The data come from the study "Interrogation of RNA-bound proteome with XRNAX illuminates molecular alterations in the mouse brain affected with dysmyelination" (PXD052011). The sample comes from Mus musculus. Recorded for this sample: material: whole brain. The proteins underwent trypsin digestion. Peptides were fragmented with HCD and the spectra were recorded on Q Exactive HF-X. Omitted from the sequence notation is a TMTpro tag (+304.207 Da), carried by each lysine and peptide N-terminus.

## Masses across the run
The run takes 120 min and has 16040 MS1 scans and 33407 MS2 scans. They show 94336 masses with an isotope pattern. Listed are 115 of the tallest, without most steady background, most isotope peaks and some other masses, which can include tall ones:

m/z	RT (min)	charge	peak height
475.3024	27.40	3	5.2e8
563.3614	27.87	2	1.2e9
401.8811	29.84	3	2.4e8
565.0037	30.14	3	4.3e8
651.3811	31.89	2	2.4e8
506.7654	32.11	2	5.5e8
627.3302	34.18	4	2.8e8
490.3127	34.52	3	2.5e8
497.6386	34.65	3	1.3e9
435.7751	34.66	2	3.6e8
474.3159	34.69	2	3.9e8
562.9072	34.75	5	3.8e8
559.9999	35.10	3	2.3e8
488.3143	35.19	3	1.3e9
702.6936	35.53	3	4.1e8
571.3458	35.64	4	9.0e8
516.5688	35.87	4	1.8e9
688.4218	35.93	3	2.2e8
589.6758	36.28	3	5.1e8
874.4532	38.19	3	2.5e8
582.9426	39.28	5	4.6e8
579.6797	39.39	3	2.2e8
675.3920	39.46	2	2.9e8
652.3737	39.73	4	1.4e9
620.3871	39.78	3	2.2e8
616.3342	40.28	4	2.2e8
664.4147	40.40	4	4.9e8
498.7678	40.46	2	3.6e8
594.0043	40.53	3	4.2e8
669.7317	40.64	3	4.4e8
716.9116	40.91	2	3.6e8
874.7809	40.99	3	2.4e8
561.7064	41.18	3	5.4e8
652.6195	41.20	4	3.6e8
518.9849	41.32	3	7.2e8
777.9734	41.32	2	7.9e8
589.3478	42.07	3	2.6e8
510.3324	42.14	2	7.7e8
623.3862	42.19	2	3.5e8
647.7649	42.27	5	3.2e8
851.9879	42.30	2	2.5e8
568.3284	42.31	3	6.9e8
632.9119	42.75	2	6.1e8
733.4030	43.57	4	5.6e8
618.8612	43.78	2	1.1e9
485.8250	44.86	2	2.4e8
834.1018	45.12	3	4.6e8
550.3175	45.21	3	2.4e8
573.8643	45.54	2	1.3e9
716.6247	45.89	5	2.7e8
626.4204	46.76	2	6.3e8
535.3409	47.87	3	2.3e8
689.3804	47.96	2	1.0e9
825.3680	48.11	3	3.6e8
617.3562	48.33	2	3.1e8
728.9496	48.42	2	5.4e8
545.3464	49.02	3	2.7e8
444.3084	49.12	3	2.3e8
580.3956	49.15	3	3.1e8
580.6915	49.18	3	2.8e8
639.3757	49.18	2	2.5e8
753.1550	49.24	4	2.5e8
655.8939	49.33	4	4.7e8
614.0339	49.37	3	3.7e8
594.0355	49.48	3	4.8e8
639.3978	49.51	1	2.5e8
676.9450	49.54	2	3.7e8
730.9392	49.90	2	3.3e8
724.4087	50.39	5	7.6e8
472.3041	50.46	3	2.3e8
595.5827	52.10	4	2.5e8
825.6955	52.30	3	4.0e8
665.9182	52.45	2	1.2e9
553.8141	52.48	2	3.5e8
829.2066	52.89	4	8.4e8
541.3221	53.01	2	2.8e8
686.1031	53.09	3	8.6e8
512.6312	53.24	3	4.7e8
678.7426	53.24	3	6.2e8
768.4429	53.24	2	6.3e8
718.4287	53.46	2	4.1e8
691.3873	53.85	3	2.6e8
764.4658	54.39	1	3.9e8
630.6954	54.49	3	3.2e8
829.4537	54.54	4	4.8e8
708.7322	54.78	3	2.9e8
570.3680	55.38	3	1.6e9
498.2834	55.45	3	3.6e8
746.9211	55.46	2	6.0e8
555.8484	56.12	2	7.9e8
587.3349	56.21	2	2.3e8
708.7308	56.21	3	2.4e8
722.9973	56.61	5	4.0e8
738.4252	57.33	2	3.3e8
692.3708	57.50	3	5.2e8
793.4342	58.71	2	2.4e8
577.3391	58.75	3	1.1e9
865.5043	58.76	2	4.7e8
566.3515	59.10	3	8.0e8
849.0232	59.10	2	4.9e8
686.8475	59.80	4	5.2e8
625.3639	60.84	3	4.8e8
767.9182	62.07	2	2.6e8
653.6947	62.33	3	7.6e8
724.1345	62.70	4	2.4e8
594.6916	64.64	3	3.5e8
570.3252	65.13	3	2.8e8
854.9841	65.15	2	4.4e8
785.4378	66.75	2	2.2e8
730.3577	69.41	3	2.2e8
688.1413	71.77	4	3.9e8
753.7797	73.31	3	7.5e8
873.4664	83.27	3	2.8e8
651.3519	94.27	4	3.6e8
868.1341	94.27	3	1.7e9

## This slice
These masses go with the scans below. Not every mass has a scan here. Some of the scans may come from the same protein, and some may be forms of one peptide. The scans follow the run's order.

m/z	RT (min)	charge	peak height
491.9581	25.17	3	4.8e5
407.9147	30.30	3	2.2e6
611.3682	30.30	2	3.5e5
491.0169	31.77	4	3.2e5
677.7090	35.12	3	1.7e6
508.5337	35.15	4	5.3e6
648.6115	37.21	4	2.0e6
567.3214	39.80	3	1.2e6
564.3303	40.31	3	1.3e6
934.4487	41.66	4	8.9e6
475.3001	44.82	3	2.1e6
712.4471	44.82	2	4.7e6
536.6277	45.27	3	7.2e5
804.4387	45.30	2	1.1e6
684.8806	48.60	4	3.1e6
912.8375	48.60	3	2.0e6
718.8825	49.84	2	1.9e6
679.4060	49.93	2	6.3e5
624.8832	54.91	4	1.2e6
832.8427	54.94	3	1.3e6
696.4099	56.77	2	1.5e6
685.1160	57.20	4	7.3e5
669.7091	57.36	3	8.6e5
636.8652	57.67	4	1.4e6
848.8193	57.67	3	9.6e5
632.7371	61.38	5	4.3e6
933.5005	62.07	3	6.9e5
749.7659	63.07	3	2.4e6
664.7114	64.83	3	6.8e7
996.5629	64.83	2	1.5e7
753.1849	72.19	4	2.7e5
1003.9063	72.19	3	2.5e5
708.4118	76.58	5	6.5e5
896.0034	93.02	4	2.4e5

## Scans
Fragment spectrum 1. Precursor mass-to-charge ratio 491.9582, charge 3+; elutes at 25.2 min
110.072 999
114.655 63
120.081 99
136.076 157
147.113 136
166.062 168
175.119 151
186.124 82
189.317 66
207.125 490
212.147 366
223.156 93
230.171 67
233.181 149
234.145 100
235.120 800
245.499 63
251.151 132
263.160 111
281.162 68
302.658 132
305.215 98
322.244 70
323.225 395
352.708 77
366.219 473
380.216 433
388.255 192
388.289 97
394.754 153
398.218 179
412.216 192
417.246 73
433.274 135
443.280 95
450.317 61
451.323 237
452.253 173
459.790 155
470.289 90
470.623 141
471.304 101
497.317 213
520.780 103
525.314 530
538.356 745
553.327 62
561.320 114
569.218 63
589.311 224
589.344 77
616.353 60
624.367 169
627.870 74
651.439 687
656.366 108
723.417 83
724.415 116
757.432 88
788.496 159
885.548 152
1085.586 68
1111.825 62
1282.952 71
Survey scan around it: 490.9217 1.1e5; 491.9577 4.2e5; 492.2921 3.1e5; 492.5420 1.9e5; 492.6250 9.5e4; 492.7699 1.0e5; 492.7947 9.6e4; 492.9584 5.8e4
Best hit: M(+15.99)HPHLSK (0.99)
Source protein: RNA-binding protein with serine-rich domain 1 (Rnps1, Q99M28)
Assigned peaks: 110.072 = imm H, 305.215 = whole tag, 394.754 = y4²⁺, 412.216 = b4²⁺, 443.280 = y5²⁺, 451.323 = y1, 452.253 = b1, 470.623 = precursor-CH4SO³⁺, 525.314 = b2-CH4SO, 538.356 = y2, 561.320 = a2, 589.311 = b2, 651.439 = y3, 788.496 = y4, 885.548 = y5

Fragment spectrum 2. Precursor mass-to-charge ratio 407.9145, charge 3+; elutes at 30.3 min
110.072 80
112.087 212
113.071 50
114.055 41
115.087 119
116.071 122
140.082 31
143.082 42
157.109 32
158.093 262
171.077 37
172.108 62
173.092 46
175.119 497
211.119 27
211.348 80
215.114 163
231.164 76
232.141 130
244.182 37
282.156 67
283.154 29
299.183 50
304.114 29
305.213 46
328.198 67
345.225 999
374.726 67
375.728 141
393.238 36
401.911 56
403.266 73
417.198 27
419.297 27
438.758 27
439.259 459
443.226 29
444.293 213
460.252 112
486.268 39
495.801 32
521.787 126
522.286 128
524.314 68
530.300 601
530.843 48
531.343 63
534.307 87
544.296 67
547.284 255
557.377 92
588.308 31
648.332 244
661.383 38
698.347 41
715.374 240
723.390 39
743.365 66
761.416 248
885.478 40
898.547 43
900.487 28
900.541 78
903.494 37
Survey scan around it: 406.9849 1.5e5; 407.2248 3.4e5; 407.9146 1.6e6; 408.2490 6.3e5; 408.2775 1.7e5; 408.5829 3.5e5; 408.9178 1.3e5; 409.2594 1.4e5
Best hit: RLTSDLGR (0.99)
Source protein: Ribosome-binding protein 1 (Rrbp1, Q99PL5)
Assigned peaks: 112.087 = imm R-NH3, 157.109 = y1-H2O, 158.093 = y1-NH3, 175.119 = y1, 215.114 = y2-NH3, 231.164 = b1²⁺, 232.141 = y2, 304.114 = TSD internal, 305.213 = whole tag, 328.198 = y3-NH3, 345.225 = y3, 401.911 = precursor-H2O³⁺, 417.198 = LTSD internal, 439.259 = b5²⁺, 443.226 = y4-NH3, 460.252 = y4, 495.801 = b6²⁺, 524.314 = b7²⁺, 547.284 = y5, 557.377 = b2-NH3, 648.332 = y6, 761.416 = y7

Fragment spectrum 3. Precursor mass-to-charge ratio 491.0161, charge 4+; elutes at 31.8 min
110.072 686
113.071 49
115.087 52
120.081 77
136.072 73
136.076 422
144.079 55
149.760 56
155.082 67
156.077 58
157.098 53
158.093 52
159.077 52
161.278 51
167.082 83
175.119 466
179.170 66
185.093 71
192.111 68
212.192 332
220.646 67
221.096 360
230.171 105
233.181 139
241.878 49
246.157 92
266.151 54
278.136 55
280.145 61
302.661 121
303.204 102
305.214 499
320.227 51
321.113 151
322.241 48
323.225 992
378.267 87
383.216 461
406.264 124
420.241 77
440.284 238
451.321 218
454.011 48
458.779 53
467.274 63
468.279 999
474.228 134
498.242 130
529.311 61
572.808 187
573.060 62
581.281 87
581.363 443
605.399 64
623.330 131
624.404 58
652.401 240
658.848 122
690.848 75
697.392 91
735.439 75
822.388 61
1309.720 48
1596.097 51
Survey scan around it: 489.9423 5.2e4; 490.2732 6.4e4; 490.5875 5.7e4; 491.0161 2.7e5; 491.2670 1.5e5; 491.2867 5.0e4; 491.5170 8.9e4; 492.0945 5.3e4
Best hit: no confident match

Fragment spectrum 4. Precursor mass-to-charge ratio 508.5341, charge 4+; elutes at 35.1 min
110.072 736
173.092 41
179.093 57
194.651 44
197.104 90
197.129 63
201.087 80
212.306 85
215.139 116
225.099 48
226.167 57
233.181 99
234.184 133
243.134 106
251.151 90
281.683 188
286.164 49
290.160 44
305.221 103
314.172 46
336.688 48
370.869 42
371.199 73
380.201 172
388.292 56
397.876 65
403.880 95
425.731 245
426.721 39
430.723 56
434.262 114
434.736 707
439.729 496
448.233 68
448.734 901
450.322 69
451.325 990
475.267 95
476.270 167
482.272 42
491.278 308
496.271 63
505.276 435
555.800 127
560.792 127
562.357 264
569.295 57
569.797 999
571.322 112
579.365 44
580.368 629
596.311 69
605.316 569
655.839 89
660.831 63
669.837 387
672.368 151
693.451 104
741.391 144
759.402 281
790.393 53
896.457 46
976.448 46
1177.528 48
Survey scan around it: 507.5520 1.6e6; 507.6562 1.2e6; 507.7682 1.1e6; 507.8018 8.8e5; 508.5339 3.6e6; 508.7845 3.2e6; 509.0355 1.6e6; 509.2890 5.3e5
Best hit: EHTSHLEAELEK (0.99)
Source protein: Ribosome-binding protein 1 (Rrbp1, Q99PL5)
Assigned peaks: 110.072 = imm H, 173.092 = EA-CO internal, 197.104 = SH-CO internal, 201.087 = EA internal, 215.139 = LE-CO internal, 225.099 = SH internal, 226.167 = y1²⁺, 243.134 = LE internal, 251.151 = HL internal, 281.683 = y2-H2O²⁺, 286.164 = b2²⁺, 314.172 = LEA internal, 336.688 = b3²⁺, 371.199 = b4-H2O²⁺, 380.201 = b4²⁺, 403.880 = b8³⁺, 434.262 = b1, 439.729 = b5-H2O²⁺, 448.734 = b5²⁺, 451.325 = y1, 496.271 = b6-H2O²⁺, 505.276 = b6²⁺, 560.792 = b7-H2O²⁺, 562.357 = y2-H2O, 569.797 = b7²⁺, 571.322 = b2, 580.368 = y2, 596.311 = b8-H2O²⁺, 605.316 = b8²⁺, 660.831 = b9-H2O²⁺, 669.837 = b9²⁺, 672.368 = b3, 693.451 = y3, 741.391 = b4-H2O, 759.402 = b4, 896.457 = b5

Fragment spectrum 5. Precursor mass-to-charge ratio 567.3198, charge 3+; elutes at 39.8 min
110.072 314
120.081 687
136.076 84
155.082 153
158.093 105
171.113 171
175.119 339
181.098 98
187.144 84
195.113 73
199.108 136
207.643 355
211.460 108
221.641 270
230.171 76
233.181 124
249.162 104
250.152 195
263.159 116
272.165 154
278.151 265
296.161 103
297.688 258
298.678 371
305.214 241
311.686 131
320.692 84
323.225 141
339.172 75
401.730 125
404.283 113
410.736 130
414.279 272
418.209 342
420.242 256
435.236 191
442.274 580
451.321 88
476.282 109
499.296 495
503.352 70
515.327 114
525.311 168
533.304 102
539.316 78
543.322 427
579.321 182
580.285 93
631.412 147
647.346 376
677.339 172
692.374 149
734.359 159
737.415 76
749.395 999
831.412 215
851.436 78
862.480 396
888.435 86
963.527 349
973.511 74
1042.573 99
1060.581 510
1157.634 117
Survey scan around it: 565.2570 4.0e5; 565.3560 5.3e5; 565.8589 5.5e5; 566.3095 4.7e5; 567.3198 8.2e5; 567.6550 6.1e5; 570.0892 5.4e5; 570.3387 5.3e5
Best hit: HTPPTIGGSLPYR (0.99)
Source protein: Abl interactor 2 (Abi2, P62484)
Assigned peaks: 110.072 = imm H, 136.076 = imm Y, 158.093 = y1-NH3, 171.113 = IG internal, 175.119 = y1, 181.098 = TP-H2O internal, 195.113 = PP internal, 199.108 = TP internal, 221.641 = b1²⁺, 263.159 = b2-H2O²⁺, 272.165 = b2²⁺, 278.151 = TPP-H2O internal, 296.161 = TPP internal, 305.214 = whole tag, 311.686 = b3-H2O²⁺, 320.692 = b3²⁺, 410.736 = b5-H2O²⁺, 414.279 = a1, 418.209 = y3-NH3, 435.236 = y3, 442.274 = b1, 476.282 = b6²⁺, 515.327 = a2, 525.311 = b2-H2O, 533.304 = b8²⁺, 543.322 = b2, 579.321 = y11²⁺, 692.374 = y6, 749.395 = y7, 862.480 = y8, 963.527 = y9, 1042.573 = y10-H2O, 1060.581 = y10, 1157.634 = y11

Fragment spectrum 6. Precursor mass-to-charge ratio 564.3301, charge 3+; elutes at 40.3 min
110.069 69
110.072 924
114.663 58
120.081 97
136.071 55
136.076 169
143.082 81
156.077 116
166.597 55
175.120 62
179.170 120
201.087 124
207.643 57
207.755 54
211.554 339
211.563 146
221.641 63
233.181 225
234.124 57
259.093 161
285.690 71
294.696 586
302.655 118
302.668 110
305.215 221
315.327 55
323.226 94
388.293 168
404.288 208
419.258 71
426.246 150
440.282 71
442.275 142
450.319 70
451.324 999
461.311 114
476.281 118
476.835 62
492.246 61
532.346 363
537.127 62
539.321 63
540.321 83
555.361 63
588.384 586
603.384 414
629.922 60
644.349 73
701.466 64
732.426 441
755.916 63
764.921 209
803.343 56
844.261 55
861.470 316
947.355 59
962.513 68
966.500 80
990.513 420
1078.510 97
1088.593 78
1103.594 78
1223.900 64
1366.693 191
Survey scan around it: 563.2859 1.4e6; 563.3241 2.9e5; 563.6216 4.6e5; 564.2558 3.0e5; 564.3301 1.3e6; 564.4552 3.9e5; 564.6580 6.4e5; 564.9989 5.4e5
Best hit: VGAAEEELHK (0.99)
Source protein: Ribosome-binding protein 1 (Rrbp1, Q99PL5)
Assigned peaks: 110.072 = imm H, 143.082 = AA internal, 201.087 = AE internal, 259.093 = EE internal, 294.696 = y2²⁺, 305.215 = whole tag, 404.288 = b1, 451.324 = y1, 461.311 = b2, 532.346 = b3, 588.384 = y2, 603.384 = b4, 644.349 = y9²⁺, 701.466 = y3, 732.426 = b5, 861.470 = b6, 962.513 = a7, 990.513 = b7, 1088.593 = y6, 1103.594 = b8

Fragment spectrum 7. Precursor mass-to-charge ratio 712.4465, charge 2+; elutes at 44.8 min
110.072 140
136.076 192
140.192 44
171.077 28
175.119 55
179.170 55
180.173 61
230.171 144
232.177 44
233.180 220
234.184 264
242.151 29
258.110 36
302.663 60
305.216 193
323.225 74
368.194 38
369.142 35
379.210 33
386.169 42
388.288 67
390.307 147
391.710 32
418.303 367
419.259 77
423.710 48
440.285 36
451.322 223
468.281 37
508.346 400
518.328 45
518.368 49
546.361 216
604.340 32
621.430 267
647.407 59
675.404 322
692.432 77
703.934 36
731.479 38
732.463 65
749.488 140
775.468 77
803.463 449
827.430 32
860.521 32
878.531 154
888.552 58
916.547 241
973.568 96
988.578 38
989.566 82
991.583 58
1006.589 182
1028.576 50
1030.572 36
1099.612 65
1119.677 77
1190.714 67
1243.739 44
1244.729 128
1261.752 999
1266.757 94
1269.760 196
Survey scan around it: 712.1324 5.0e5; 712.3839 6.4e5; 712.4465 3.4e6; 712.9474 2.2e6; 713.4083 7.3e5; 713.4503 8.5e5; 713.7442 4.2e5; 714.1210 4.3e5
Best hit: LQEQLGK (0.99)
Source protein: Ribosome-binding protein 1 (Rrbp1, Q99PL5)
Assigned peaks: 242.151 = QL internal, 258.110 = QE internal, 305.216 = whole tag, 386.169 = QEQ internal, 390.307 = a1, 418.303 = b1, 451.322 = y1, 508.346 = y2, 518.368 = a2, 546.361 = b2, 621.430 = y3, 647.407 = a3, 675.404 = b3, 703.934 = precursor-NH3²⁺, 731.479 = y4-H2O, 732.463 = y4-NH3, 749.488 = y4, 775.468 = a4, 803.463 = b4, 860.521 = y5-H2O, 878.531 = y5, 888.552 = a5, 916.547 = b5, 973.568 = b6, 988.578 = y6-H2O, 989.566 = y6-NH3, 1006.589 = y6

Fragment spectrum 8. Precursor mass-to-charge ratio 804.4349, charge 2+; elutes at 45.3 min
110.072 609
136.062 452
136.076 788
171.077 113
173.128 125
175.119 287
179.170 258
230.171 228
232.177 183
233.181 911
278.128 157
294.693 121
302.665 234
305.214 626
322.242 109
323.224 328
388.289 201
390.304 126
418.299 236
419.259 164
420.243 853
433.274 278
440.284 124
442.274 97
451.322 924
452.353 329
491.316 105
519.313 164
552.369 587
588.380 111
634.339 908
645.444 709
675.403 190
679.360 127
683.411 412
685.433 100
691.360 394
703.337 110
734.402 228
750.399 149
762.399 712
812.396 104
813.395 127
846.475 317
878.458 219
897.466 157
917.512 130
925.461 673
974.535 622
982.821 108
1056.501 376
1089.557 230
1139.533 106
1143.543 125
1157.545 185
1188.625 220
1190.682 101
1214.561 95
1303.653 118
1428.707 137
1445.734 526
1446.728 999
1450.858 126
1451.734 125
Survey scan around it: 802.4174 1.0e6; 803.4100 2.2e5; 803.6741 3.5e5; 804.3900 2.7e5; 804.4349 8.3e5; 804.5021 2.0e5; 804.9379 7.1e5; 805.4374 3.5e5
Best hit: DVDGAYMTK (0.99)
Source protein: Keratin, type II cytoskeletal 1 (KRT1, P04264, Homo sapiens) (or a close relative), a common contaminant
Assigned peaks: 136.076 = imm Y, 305.214 = whole tag, 420.243 = b1, 451.322 = y1, 491.316 = a2, 519.313 = b2, 552.369 = y2, 634.339 = b3, 683.411 = y3, 691.360 = b4, 734.402 = a5, 762.399 = b5, 846.475 = y4, 897.466 = a6, 917.512 = y5, 925.461 = b6, 974.535 = y6, 1056.501 = b7, 1089.557 = y7, 1139.533 = b8-H2O, 1157.545 = b8, 1188.625 = y8

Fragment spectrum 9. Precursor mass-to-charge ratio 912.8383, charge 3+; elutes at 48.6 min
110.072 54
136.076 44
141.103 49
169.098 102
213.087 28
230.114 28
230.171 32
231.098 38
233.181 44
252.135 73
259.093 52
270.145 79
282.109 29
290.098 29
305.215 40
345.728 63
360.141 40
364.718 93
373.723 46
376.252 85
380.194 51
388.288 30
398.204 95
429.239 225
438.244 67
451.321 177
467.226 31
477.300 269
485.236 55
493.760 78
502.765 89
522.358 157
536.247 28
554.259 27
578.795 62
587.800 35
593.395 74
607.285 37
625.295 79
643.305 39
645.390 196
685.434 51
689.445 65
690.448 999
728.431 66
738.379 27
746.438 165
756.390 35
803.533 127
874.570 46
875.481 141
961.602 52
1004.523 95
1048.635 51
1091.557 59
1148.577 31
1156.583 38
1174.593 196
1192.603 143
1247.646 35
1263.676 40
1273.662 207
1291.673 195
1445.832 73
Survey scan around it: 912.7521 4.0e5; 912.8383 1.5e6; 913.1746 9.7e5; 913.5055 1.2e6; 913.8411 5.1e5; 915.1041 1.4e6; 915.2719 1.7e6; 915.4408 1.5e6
Best hit: ATPATEESTVPATQSSALPAAK (0.99)
Source protein: CaM kinase-like vesicle-associated protein (Camkv, Q3UHL1)
Assigned peaks: 141.103 = PA-CO internal, 169.098 = PA internal, 213.087 = TE-H2O internal, 230.114 = TQ internal, 231.098 = TE internal, 252.135 = TPA-H2O internal, 259.093 = EE internal, 270.145 = TPA internal, 305.215 = whole tag, 345.728 = y4²⁺, 360.141 = TEE internal, 376.252 = b1, 398.204 = PATQ internal, 451.321 = y1, 477.300 = b2, 485.236 = PATQS internal, 522.358 = y2, 593.395 = y3, 645.390 = b4, 690.448 = y4, 728.431 = b5-H2O, 746.438 = b5, 803.533 = y5, 874.570 = y6, 875.481 = b6, 961.602 = y7, 1004.523 = b7, 1048.635 = y8, 1091.557 = b8, 1174.593 = b9-H2O, 1192.603 = b9, 1263.676 = a10, 1273.662 = b10-H2O, 1291.673 = b10, 1445.832 = y12

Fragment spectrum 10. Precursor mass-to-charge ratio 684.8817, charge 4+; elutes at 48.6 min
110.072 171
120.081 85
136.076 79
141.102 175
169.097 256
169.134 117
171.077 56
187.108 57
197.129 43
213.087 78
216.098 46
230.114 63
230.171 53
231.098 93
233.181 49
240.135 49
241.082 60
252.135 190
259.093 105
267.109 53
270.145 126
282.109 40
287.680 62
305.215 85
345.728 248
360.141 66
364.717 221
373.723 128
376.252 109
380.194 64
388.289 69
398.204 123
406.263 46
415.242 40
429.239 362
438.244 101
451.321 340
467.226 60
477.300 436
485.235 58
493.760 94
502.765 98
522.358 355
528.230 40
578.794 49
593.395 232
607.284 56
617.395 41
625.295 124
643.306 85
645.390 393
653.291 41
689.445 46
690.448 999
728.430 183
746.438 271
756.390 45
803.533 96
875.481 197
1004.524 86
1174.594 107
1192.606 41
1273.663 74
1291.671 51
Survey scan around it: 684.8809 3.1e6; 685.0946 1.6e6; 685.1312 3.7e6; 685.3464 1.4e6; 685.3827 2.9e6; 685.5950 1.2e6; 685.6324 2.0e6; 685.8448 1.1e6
Same neutral mass as scan 9, in a different charge state and at about the same time. Recurring here: scan 9's b9, b10, y1, y2, y3, y4, y4²⁺ and y5.
Best hit: ATPATEESTVPATQSSALPAAK (0.99)
Source protein: CaM kinase-like vesicle-associated protein (Camkv, Q3UHL1)
Assigned peaks: 141.102 = PA-CO internal, 169.097 = PA internal, 169.134 = VP-CO internal, 197.129 = VP internal, 213.087 = TE-H2O internal, 216.098 = QS internal, 230.114 = TQ internal, 231.098 = TE internal, 240.135 = PAA internal, 241.082 = EE-H2O internal, 252.135 = TPA-H2O internal, 259.093 = EE internal, 270.145 = TPA internal, 305.215 = whole tag, 345.728 = y4²⁺, 360.141 = TEE internal, 376.252 = b1, 398.204 = PATQ internal, 451.321 = y1, 477.300 = b2, 485.235 = PATQS internal, 522.358 = y2, 528.230 = PATEE internal, 593.395 = y3, 617.395 = a4, 645.390 = b4, 690.448 = y4, 728.430 = b5-H2O, 746.438 = b5, 803.533 = y5, 875.481 = b6, 1004.524 = b7, 1174.594 = b9-H2O, 1192.606 = b9, 1273.663 = b10-H2O, 1291.671 = b10

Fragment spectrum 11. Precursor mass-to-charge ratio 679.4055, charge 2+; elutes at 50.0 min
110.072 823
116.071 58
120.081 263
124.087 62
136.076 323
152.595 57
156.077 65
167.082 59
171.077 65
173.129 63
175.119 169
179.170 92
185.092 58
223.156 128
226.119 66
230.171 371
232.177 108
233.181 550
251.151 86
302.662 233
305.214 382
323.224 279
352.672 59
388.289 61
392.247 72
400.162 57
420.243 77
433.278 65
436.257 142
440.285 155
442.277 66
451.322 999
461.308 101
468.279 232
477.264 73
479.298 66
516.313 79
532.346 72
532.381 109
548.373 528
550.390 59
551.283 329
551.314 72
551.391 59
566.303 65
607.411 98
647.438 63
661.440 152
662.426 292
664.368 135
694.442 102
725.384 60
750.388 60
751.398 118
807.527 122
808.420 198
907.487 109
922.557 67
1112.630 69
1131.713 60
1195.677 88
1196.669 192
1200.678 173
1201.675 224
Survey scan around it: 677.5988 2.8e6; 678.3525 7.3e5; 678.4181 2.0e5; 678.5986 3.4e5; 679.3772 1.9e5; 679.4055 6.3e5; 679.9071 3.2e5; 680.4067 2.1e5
Best hit: MDLSGVK (0.99)
Source protein: RNA-binding protein with serine-rich domain 1 (Rnps1, Q99M28)
Assigned peaks: 305.214 = whole tag, 436.257 = b1, 451.322 = y1, 532.381 = y2-H2O, 550.390 = y2, 551.283 = b2, 607.411 = y3, 664.368 = b3, 694.442 = y4, 751.398 = b4, 807.527 = y5, 808.420 = b5, 907.487 = b6, 922.557 = y6

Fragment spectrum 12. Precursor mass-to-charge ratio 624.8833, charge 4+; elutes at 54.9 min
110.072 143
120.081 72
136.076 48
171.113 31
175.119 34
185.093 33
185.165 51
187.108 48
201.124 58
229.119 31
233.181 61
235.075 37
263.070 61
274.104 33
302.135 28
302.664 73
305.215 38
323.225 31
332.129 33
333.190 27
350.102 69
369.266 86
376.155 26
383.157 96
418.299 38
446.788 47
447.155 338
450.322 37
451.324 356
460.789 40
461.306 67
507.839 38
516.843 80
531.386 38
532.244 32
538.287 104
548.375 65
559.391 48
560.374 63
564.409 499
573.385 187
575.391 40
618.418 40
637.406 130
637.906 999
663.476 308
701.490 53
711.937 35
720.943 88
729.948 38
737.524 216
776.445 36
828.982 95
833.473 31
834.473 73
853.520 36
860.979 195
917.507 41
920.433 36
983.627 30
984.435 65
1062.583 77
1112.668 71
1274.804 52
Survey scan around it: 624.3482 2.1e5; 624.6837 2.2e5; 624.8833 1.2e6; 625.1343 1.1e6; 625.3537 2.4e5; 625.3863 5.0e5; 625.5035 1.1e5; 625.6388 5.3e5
Best hit: KPPTLEPSM(+15.99)DIVLK (0.99)
Source protein: Ribosome-binding protein 1 (Rrbp1, Q99PL5)
Assigned peaks: 185.093 = PS internal, 201.124 = DI-CO internal, 229.119 = DI internal, 235.075 = SM(+15.99) internal, 263.070 = M(+15.99)D internal, 305.215 = whole tag, 332.129 = PSM(+15.99) internal, 350.102 = SM(+15.99)D internal, 369.266 = b1²⁺, 376.155 = M(+15.99)DI internal, 447.155 = PSM(+15.99)D internal, 451.324 = y1, 507.839 = b4-H2O²⁺, 516.843 = b4²⁺, 538.287 = PPTLE internal, 564.409 = y2, 573.385 = b5²⁺, 637.906 = b6²⁺, 663.476 = y3, 720.943 = b8-H2O²⁺, 729.948 = b8²⁺, 737.524 = b1, 860.979 = b10²⁺, 1274.804 = b6

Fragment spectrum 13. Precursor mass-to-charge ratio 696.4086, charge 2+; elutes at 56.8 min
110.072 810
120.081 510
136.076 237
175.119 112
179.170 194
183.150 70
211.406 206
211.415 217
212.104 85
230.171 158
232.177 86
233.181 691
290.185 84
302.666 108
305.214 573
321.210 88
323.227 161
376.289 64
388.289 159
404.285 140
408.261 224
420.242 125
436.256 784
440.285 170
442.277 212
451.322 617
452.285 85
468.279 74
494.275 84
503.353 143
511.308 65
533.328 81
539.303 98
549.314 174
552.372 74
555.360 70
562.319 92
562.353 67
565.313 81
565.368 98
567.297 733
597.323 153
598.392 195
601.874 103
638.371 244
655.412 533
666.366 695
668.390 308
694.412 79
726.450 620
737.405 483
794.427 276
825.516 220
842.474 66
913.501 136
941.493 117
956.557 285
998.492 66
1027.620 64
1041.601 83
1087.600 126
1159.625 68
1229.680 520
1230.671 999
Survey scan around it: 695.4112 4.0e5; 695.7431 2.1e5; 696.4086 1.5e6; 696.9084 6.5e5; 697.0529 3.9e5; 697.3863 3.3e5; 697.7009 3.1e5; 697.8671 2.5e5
Best hit: MMVAGFK (0.99)
Source protein: Heterogeneous nuclear ribonucleoprotein U (Hnrnpu, Q8VEK3)
Assigned peaks: 120.081 = imm F, 305.214 = whole tag, 408.261 = a1, 436.256 = b1, 451.322 = y1, 539.303 = a2, 567.297 = b2, 598.392 = y2, 638.371 = a3, 655.412 = y3, 666.366 = b3, 726.450 = y4, 737.405 = b4, 794.427 = b5, 825.516 = y5, 913.501 = a6, 941.493 = b6, 956.557 = y6

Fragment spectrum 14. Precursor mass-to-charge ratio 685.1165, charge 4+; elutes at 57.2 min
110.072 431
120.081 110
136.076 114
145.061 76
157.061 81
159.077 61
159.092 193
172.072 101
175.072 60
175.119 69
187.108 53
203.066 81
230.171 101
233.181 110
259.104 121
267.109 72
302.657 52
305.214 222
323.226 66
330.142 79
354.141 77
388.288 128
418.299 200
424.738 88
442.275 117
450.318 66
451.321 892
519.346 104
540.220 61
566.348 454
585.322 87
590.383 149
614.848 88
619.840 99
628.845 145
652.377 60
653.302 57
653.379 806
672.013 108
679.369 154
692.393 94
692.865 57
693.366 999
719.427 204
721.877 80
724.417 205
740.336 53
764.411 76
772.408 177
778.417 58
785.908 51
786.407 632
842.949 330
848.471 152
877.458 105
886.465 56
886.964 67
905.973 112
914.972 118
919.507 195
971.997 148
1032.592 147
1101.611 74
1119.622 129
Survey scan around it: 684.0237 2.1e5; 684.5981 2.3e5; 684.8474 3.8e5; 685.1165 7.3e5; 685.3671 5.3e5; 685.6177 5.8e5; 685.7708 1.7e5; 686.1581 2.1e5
Best hit: ITAEEAISHEWISGNAASDK (0.99)
Source protein: CaM kinase-like vesicle-associated protein (Camkv, Q3UHL1)
Assigned peaks: 110.072 = imm H, 145.061 = SG internal, 159.077 = AS internal, 159.092 = imm W, 172.072 = GN internal, 175.072 = SD-CO internal, 203.066 = SD internal, 259.104 = SGN internal, 267.109 = HE internal, 305.214 = whole tag, 330.142 = SGNA internal, 354.141 = SHE internal, 418.299 = b1, 451.321 = y1, 519.346 = b2, 540.220 = SHEW internal, 566.348 = y2, 590.383 = b3, 619.840 = b9-H2O²⁺, 628.845 = b9²⁺, 653.379 = y3, 693.366 = b10²⁺, 719.427 = b4, 724.417 = y4, 786.407 = b11²⁺, 842.949 = b12²⁺, 848.471 = b5, 877.458 = b13-H2O²⁺, 886.465 = b13²⁺, 886.964 = b13²⁺ iso1, 905.973 = b14-H2O²⁺, 914.972 = b14²⁺, 919.507 = b6, 971.997 = b15²⁺, 1032.592 = b7, 1101.611 = b8-H2O, 1119.622 = b8

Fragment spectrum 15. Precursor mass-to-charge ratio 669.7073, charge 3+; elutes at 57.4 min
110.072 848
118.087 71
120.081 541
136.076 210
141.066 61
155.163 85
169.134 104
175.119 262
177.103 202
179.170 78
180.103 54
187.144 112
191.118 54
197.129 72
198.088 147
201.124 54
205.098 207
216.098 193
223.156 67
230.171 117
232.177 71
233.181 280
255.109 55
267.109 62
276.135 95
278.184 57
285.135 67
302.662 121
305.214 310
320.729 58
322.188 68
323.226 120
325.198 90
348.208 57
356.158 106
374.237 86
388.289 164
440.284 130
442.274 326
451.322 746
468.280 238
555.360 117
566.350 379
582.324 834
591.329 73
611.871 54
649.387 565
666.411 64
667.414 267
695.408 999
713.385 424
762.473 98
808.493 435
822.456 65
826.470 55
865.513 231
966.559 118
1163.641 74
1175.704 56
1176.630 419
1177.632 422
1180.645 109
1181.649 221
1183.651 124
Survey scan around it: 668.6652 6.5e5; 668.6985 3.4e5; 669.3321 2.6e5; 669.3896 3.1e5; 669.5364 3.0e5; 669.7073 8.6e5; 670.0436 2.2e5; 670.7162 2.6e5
Best hit: YNILGTNTIM(+15.99)DK (0.99)
Source protein: Heterogeneous nuclear ribonucleoprotein U (Hnrnpu, Q8VEK3)
Assigned peaks: 136.076 = imm Y, 198.088 = TN-H2O internal, 216.098 = TN internal, 305.214 = whole tag, 440.284 = a1, 451.322 = y1, 468.280 = b1, 566.350 = y2, 582.324 = b2, 649.387 = y3-CH4SO, 667.414 = a3, 695.408 = b3, 713.385 = y3, 762.473 = y4-CH4SO, 808.493 = b4, 826.470 = y4, 865.513 = b5, 966.559 = b6, 1163.641 = b8-H2O, 1181.649 = b8

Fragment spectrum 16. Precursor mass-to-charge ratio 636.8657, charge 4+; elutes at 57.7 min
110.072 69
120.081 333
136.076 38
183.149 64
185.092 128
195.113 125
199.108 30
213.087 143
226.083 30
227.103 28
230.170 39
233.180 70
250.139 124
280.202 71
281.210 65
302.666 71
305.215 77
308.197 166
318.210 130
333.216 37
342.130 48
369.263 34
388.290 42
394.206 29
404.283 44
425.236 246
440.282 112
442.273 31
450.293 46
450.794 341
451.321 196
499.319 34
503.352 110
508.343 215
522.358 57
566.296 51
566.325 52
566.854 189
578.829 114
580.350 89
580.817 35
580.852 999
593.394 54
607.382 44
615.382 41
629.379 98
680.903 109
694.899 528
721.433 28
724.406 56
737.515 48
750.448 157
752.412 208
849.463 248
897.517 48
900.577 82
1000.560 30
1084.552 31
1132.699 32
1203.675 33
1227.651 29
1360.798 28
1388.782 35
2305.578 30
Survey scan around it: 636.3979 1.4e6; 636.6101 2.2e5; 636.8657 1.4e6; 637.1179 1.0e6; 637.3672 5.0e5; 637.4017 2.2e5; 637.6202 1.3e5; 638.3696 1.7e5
Best hit: KYPYPMPPLPDEGK (0.99)
Source protein: Disintegrin and metalloproteinase domain-containing protein 22 (Adam22, Q9R1V6)
Assigned peaks: 136.076 = imm Y, 185.092 = PD-CO internal, 195.113 = PP internal, 213.087 = PD internal, 305.215 = whole tag, 308.197 = PPL internal, 342.130 = PDE internal, 369.263 = b1²⁺, 425.236 = y5²⁺, 450.794 = b2²⁺, 451.321 = y1, 499.319 = b3²⁺, 508.343 = y2, 578.829 = y8²⁺, 580.852 = b4²⁺, 629.379 = b5²⁺, 694.899 = b6²⁺, 737.515 = b1, 752.412 = y4, 849.463 = y5, 900.577 = b2, 1360.798 = a6, 1388.782 = b6

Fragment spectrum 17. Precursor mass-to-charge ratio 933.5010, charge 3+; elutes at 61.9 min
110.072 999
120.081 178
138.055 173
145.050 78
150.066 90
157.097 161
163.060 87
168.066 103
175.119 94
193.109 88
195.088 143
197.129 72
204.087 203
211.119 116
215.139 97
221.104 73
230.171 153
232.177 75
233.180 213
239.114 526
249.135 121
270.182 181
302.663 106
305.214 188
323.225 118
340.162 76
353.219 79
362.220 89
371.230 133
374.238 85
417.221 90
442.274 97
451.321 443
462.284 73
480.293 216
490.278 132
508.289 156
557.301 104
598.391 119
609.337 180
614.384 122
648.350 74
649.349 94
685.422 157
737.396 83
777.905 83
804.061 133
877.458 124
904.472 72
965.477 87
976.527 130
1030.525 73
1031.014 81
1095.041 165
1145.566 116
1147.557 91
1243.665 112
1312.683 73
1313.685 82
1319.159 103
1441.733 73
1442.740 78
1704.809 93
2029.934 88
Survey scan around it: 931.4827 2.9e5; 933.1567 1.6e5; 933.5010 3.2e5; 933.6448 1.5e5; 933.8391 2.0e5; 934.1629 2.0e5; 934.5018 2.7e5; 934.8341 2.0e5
Best hit: VEDGAGAAGDVGSATAGPAQTLFK (0.60)
Source protein: Zinc finger and BTB domain containing 47 (Zbtb47, E9PZ11), if the peptide is right
Assigned peaks: 120.081 = imm F, 305.214 = whole tag, 451.321 = y1, 462.284 = y5-NH3²⁺, 598.391 = y2, 648.350 = b3, 904.472 = b7, 1147.557 = b10

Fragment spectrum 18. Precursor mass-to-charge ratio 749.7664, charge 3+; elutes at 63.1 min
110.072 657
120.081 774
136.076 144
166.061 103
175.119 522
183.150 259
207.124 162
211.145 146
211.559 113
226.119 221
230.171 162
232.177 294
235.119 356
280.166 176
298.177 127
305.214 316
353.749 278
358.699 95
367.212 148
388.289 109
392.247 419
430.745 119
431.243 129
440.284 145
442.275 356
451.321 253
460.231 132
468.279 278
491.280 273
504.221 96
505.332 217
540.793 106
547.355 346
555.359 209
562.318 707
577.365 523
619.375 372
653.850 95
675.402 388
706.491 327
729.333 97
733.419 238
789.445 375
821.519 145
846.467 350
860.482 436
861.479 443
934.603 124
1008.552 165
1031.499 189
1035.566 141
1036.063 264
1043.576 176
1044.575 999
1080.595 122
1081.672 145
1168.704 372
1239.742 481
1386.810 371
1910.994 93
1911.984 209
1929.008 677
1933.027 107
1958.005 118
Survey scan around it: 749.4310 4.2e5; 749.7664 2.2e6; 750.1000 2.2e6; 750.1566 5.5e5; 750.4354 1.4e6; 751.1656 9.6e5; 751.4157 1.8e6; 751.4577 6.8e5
Best hit: SLNNQFASFIDKVR (0.99)
Source protein: Keratin, type II cytoskeletal 1 (KRT1, P04264, Homo sapiens) (or a close relative), a common contaminant
Assigned peaks: 120.081 = imm F, 175.119 = y1, 305.214 = whole tag, 353.749 = y3²⁺, 392.247 = b1, 504.221 = NNQF internal, 505.332 = b2, 619.375 = b3, 706.491 = y3, 733.419 = b4, 821.519 = y4, 861.479 = b5, 934.603 = y5, 1008.552 = b6, 1081.672 = y6, 1168.704 = y7, 1239.742 = y8, 1386.810 = y9

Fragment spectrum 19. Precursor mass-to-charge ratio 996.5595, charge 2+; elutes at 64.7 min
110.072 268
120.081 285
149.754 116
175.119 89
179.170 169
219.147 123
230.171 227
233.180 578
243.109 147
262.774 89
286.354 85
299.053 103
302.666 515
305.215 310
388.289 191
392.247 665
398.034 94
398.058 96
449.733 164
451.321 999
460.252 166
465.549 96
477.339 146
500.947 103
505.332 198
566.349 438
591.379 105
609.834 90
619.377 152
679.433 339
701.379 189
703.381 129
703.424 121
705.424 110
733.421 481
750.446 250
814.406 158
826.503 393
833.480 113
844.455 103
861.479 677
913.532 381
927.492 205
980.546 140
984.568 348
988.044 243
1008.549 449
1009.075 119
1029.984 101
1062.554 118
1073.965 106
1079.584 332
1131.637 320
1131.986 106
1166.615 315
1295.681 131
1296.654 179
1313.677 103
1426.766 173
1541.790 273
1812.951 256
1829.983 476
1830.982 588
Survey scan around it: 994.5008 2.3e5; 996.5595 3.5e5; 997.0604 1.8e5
Relative to scan 18, this peptide measures about 255.17 Da lighter. Shared peaks include that scan's b1, b2, b3, b4, b5 and b6. Shifted by that mass: that scan's y3 to 451.321 (y1 here), y4 to 566.349 (y2 here), y5 to 679.433 (y3 here), y6 to 826.503 (y4 here), y7 to 913.532 (y5 here).
Best hit: SLNNQFASFIDK (0.99)
Source protein: Keratin, type II cytoskeletal 1 (KRT1, P04264, Homo sapiens) (or a close relative), a common contaminant
Assigned peaks: 120.081 = imm F, 243.109 = NQ internal, 305.215 = whole tag, 392.247 = b1, 451.321 = y1, 477.339 = a2, 505.332 = b2, 566.349 = y2, 591.379 = a3, 619.377 = b3, 679.433 = y3, 705.424 = a4, 733.421 = b4, 826.503 = y4, 833.480 = a5, 844.455 = b5-NH3, 861.479 = b5, 913.532 = y5, 980.546 = a6, 984.568 = y6, 988.044 = precursor-NH3²⁺, 1008.549 = b6, 1062.554 = b7-NH3, 1079.584 = b7, 1131.637 = y7, 1166.615 = b8, 1295.681 = b9-H2O, 1296.654 = b9-NH3, 1313.677 = b9, 1426.766 = b10, 1541.790 = b11

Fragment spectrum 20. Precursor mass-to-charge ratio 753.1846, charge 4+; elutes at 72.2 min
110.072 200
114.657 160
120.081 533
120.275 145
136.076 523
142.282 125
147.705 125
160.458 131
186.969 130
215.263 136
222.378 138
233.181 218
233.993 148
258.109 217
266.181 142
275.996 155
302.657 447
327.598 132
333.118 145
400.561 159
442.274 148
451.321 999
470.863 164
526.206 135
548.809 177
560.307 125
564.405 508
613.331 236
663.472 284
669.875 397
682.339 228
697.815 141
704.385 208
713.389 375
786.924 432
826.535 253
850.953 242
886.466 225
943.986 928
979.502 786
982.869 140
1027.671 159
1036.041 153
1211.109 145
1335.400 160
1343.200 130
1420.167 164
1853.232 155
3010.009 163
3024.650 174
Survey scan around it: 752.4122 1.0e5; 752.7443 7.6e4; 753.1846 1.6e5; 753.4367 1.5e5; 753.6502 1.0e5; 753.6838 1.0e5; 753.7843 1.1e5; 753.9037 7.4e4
Best hit: DKEDELSFQEGAIIYVIK (0.99)
Source protein: Abl interactor 2 (Abi2, P62484)
Assigned peaks: 120.081 = imm F, 136.076 = imm Y, 258.109 = QE internal, 451.321 = y1, 548.809 = b4²⁺, 564.405 = y2, 613.331 = b5²⁺, 663.472 = y3, 669.875 = b6²⁺, 704.385 = b7-H2O²⁺, 713.389 = b7²⁺, 786.924 = b8²⁺, 826.535 = y4, 850.953 = b9²⁺, 943.986 = b11²⁺, 979.502 = b12²⁺, 1036.041 = b13²⁺

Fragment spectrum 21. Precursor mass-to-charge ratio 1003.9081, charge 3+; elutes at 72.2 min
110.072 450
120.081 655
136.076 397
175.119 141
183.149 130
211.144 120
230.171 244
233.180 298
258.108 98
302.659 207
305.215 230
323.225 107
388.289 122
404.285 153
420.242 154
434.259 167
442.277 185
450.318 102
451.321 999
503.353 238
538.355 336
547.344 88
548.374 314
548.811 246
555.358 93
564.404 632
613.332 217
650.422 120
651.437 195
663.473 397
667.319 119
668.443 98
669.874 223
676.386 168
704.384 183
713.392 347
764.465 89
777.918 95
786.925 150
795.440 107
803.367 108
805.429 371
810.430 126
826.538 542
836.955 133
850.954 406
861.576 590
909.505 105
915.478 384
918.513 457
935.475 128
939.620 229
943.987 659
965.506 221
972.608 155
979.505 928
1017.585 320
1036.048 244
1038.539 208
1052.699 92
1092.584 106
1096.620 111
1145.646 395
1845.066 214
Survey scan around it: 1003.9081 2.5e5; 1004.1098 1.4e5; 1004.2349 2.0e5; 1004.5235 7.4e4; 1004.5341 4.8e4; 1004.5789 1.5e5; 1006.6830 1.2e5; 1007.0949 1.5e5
The same neutral mass as scan 20, at another charge and at about the same time. Recurring here: that scan's b9²⁺, b11²⁺, b12²⁺, b13²⁺, y1, y2, y3 and y4.
Best hit: DKEDELSFQEGAIIYVIK (0.99)
Source protein: Abl interactor 2 (Abi2, P62484)
Assigned peaks: 120.081 = imm F, 136.076 = imm Y, 258.108 = QE internal, 305.215 = whole tag, 420.242 = b1, 451.321 = y1, 548.811 = b4²⁺, 564.404 = y2, 613.332 = b5²⁺, 663.473 = y3, 669.874 = b6²⁺, 704.384 = b7-H2O²⁺, 713.392 = b7²⁺, 777.918 = b8-H2O²⁺, 786.925 = b8²⁺, 826.538 = y4, 850.954 = b9²⁺, 915.478 = b10²⁺, 935.475 = b11-NH3²⁺, 939.620 = y5, 943.987 = b11²⁺, 979.505 = b12²⁺, 1036.048 = b13²⁺, 1052.699 = y6, 1092.584 = b14²⁺, 1096.620 = b4

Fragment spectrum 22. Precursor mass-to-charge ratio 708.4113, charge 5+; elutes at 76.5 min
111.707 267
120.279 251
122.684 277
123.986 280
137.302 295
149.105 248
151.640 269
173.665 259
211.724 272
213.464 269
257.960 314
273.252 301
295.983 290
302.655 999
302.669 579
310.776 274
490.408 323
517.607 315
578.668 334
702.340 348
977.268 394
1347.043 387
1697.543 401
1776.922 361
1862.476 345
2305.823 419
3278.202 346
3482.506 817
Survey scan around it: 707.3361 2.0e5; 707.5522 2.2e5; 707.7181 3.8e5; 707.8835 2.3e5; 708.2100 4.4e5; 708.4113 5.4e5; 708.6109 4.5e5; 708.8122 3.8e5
Best hit: no confident match

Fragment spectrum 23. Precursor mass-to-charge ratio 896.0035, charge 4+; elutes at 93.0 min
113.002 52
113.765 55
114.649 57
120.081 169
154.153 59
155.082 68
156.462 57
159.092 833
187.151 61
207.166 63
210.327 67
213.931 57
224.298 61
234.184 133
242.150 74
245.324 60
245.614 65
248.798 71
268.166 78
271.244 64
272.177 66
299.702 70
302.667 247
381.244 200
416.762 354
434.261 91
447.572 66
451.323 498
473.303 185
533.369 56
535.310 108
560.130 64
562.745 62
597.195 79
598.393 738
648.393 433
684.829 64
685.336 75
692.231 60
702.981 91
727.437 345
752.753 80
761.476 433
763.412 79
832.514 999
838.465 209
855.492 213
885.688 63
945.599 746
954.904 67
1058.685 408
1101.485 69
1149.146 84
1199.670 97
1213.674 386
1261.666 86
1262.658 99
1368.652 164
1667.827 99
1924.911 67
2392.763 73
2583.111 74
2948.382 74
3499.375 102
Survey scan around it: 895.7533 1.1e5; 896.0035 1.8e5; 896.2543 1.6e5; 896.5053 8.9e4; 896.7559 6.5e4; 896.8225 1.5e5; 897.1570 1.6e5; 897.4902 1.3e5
Best hit: ETLLALLPGLSISAHQNYAEWLQEFK selected as M+1 (0.99)
Source protein: Ribosome-binding protein 1 (Rrbp1, Q99PL5)
Assigned peaks: 120.081 = imm F, 155.082 = PG internal, 159.092 = imm W, 242.150 = LQ internal, 268.166 = LPG internal, 299.702 = y2²⁺, 434.261 = b1, 451.323 = y1, 535.310 = b2, 598.393 = y2, 648.393 = b3, 727.437 = y3, 761.476 = b4, 832.514 = b5, 838.465 = y4-NH3, 855.492 = y4, 945.599 = b6, 1058.685 = b7, 1149.146 = b19²⁺, 1213.674 = b20²⁺, 1261.666 = y19²⁺

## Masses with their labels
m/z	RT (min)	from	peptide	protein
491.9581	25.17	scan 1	M(+15.99)HPHLSK	Rnps1
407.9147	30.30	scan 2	RLTSDLGR	Rrbp1
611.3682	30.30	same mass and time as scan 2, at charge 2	RLTSDLGR	Rrbp1
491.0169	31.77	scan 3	unassigned	-
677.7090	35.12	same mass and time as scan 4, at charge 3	EHTSHLEAELEK	Rrbp1
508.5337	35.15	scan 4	EHTSHLEAELEK	Rrbp1
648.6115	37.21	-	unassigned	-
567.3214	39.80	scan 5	HTPPTIGGSLPYR	Abi2
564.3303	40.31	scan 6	VGAAEEELHK	Rrbp1
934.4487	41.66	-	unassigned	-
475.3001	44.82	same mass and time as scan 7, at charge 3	LQEQLGK	Rrbp1
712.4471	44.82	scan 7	LQEQLGK	Rrbp1
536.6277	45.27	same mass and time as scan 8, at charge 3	DVDGAYMTK	KRT1 of Homo sapiens (or a close relative), a contaminant
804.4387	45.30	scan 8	DVDGAYMTK	KRT1 of Homo sapiens (or a close relative), a contaminant
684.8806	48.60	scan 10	ATPATEESTVPATQSSALPAAK	Camkv
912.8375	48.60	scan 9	ATPATEESTVPATQSSALPAAK	Camkv
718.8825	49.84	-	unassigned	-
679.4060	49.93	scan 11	MDLSGVK	Rnps1
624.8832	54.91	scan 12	KPPTLEPSM(+15.99)DIVLK	Rrbp1
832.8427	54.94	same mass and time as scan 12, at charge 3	KPPTLEPSM(+15.99)DIVLK	Rrbp1
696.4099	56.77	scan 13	MMVAGFK	Hnrnpu
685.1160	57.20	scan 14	ITAEEAISHEWISGNAASDK	Camkv
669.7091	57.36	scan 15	YNILGTNTIM(+15.99)DK	Hnrnpu
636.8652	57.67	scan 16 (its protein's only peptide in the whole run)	KYPYPMPPLPDEGK	Adam22 (rests on one peptide)
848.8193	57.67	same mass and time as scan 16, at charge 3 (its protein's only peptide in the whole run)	KYPYPMPPLPDEGK	Adam22 (rests on one peptide)
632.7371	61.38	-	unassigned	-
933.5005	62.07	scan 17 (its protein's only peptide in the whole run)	VEDGAGAAGDVGSATAGPAQTLFK (uncertain)	Zbtb47, if the peptide is right (rests on one peptide)
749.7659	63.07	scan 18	SLNNQFASFIDKVR	KRT1 of Homo sapiens (or a close relative), a contaminant
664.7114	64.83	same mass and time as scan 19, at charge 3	SLNNQFASFIDK	KRT1 of Homo sapiens (or a close relative), a contaminant
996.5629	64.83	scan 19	SLNNQFASFIDK	KRT1 of Homo sapiens (or a close relative), a contaminant
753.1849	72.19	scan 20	DKEDELSFQEGAIIYVIK	Abi2
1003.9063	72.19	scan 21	DKEDELSFQEGAIIYVIK	Abi2
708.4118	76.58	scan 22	unassigned	-
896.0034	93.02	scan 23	ETLLALLPGLSISAHQNYAEWLQEFK selected as M+1	Rrbp1

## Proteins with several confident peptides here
- Scans 1 and 11: 2 peptides of RNA-binding protein with serine-rich domain 1 (Rnps1, Q99M28). These scans cover residues 1-7 and 197-203 of its 305 residues.
- Scans 2, 4, 6, 7, 12 and 23: 6 peptides of Ribosome-binding protein 1 (Rrbp1, Q99PL5). These scans cover residues 1265-1290, 1299-1312, 1359-1368, 1395-1406, 1553-1560 and 1586-1592 of its 1605 residues.
- Scans 5, 20 and 21: 2 peptides of Abl interactor 2 (Abi2, P62484). These scans cover residues 293-305 and 398-415 of its 446 residues.
- Scans 8, 18 and 19: 3 peptides of Keratin, type II cytoskeletal 1 (KRT1, P04264, Homo sapiens), a common contaminant. These scans cover residues 186-199 and 290-298 of its 644 residues.
- Scans 9, 10 and 14: 2 peptides of CaM kinase-like vesicle-associated protein (Camkv, Q3UHL1). These scans cover residues 275-294 and 445-466 of its 512 residues.
- Scans 13 and 15: 2 peptides of Heterogeneous nuclear ribonucleoprotein U (Hnrnpu, Q8VEK3). These scans cover residues 501-519 of its 800 residues.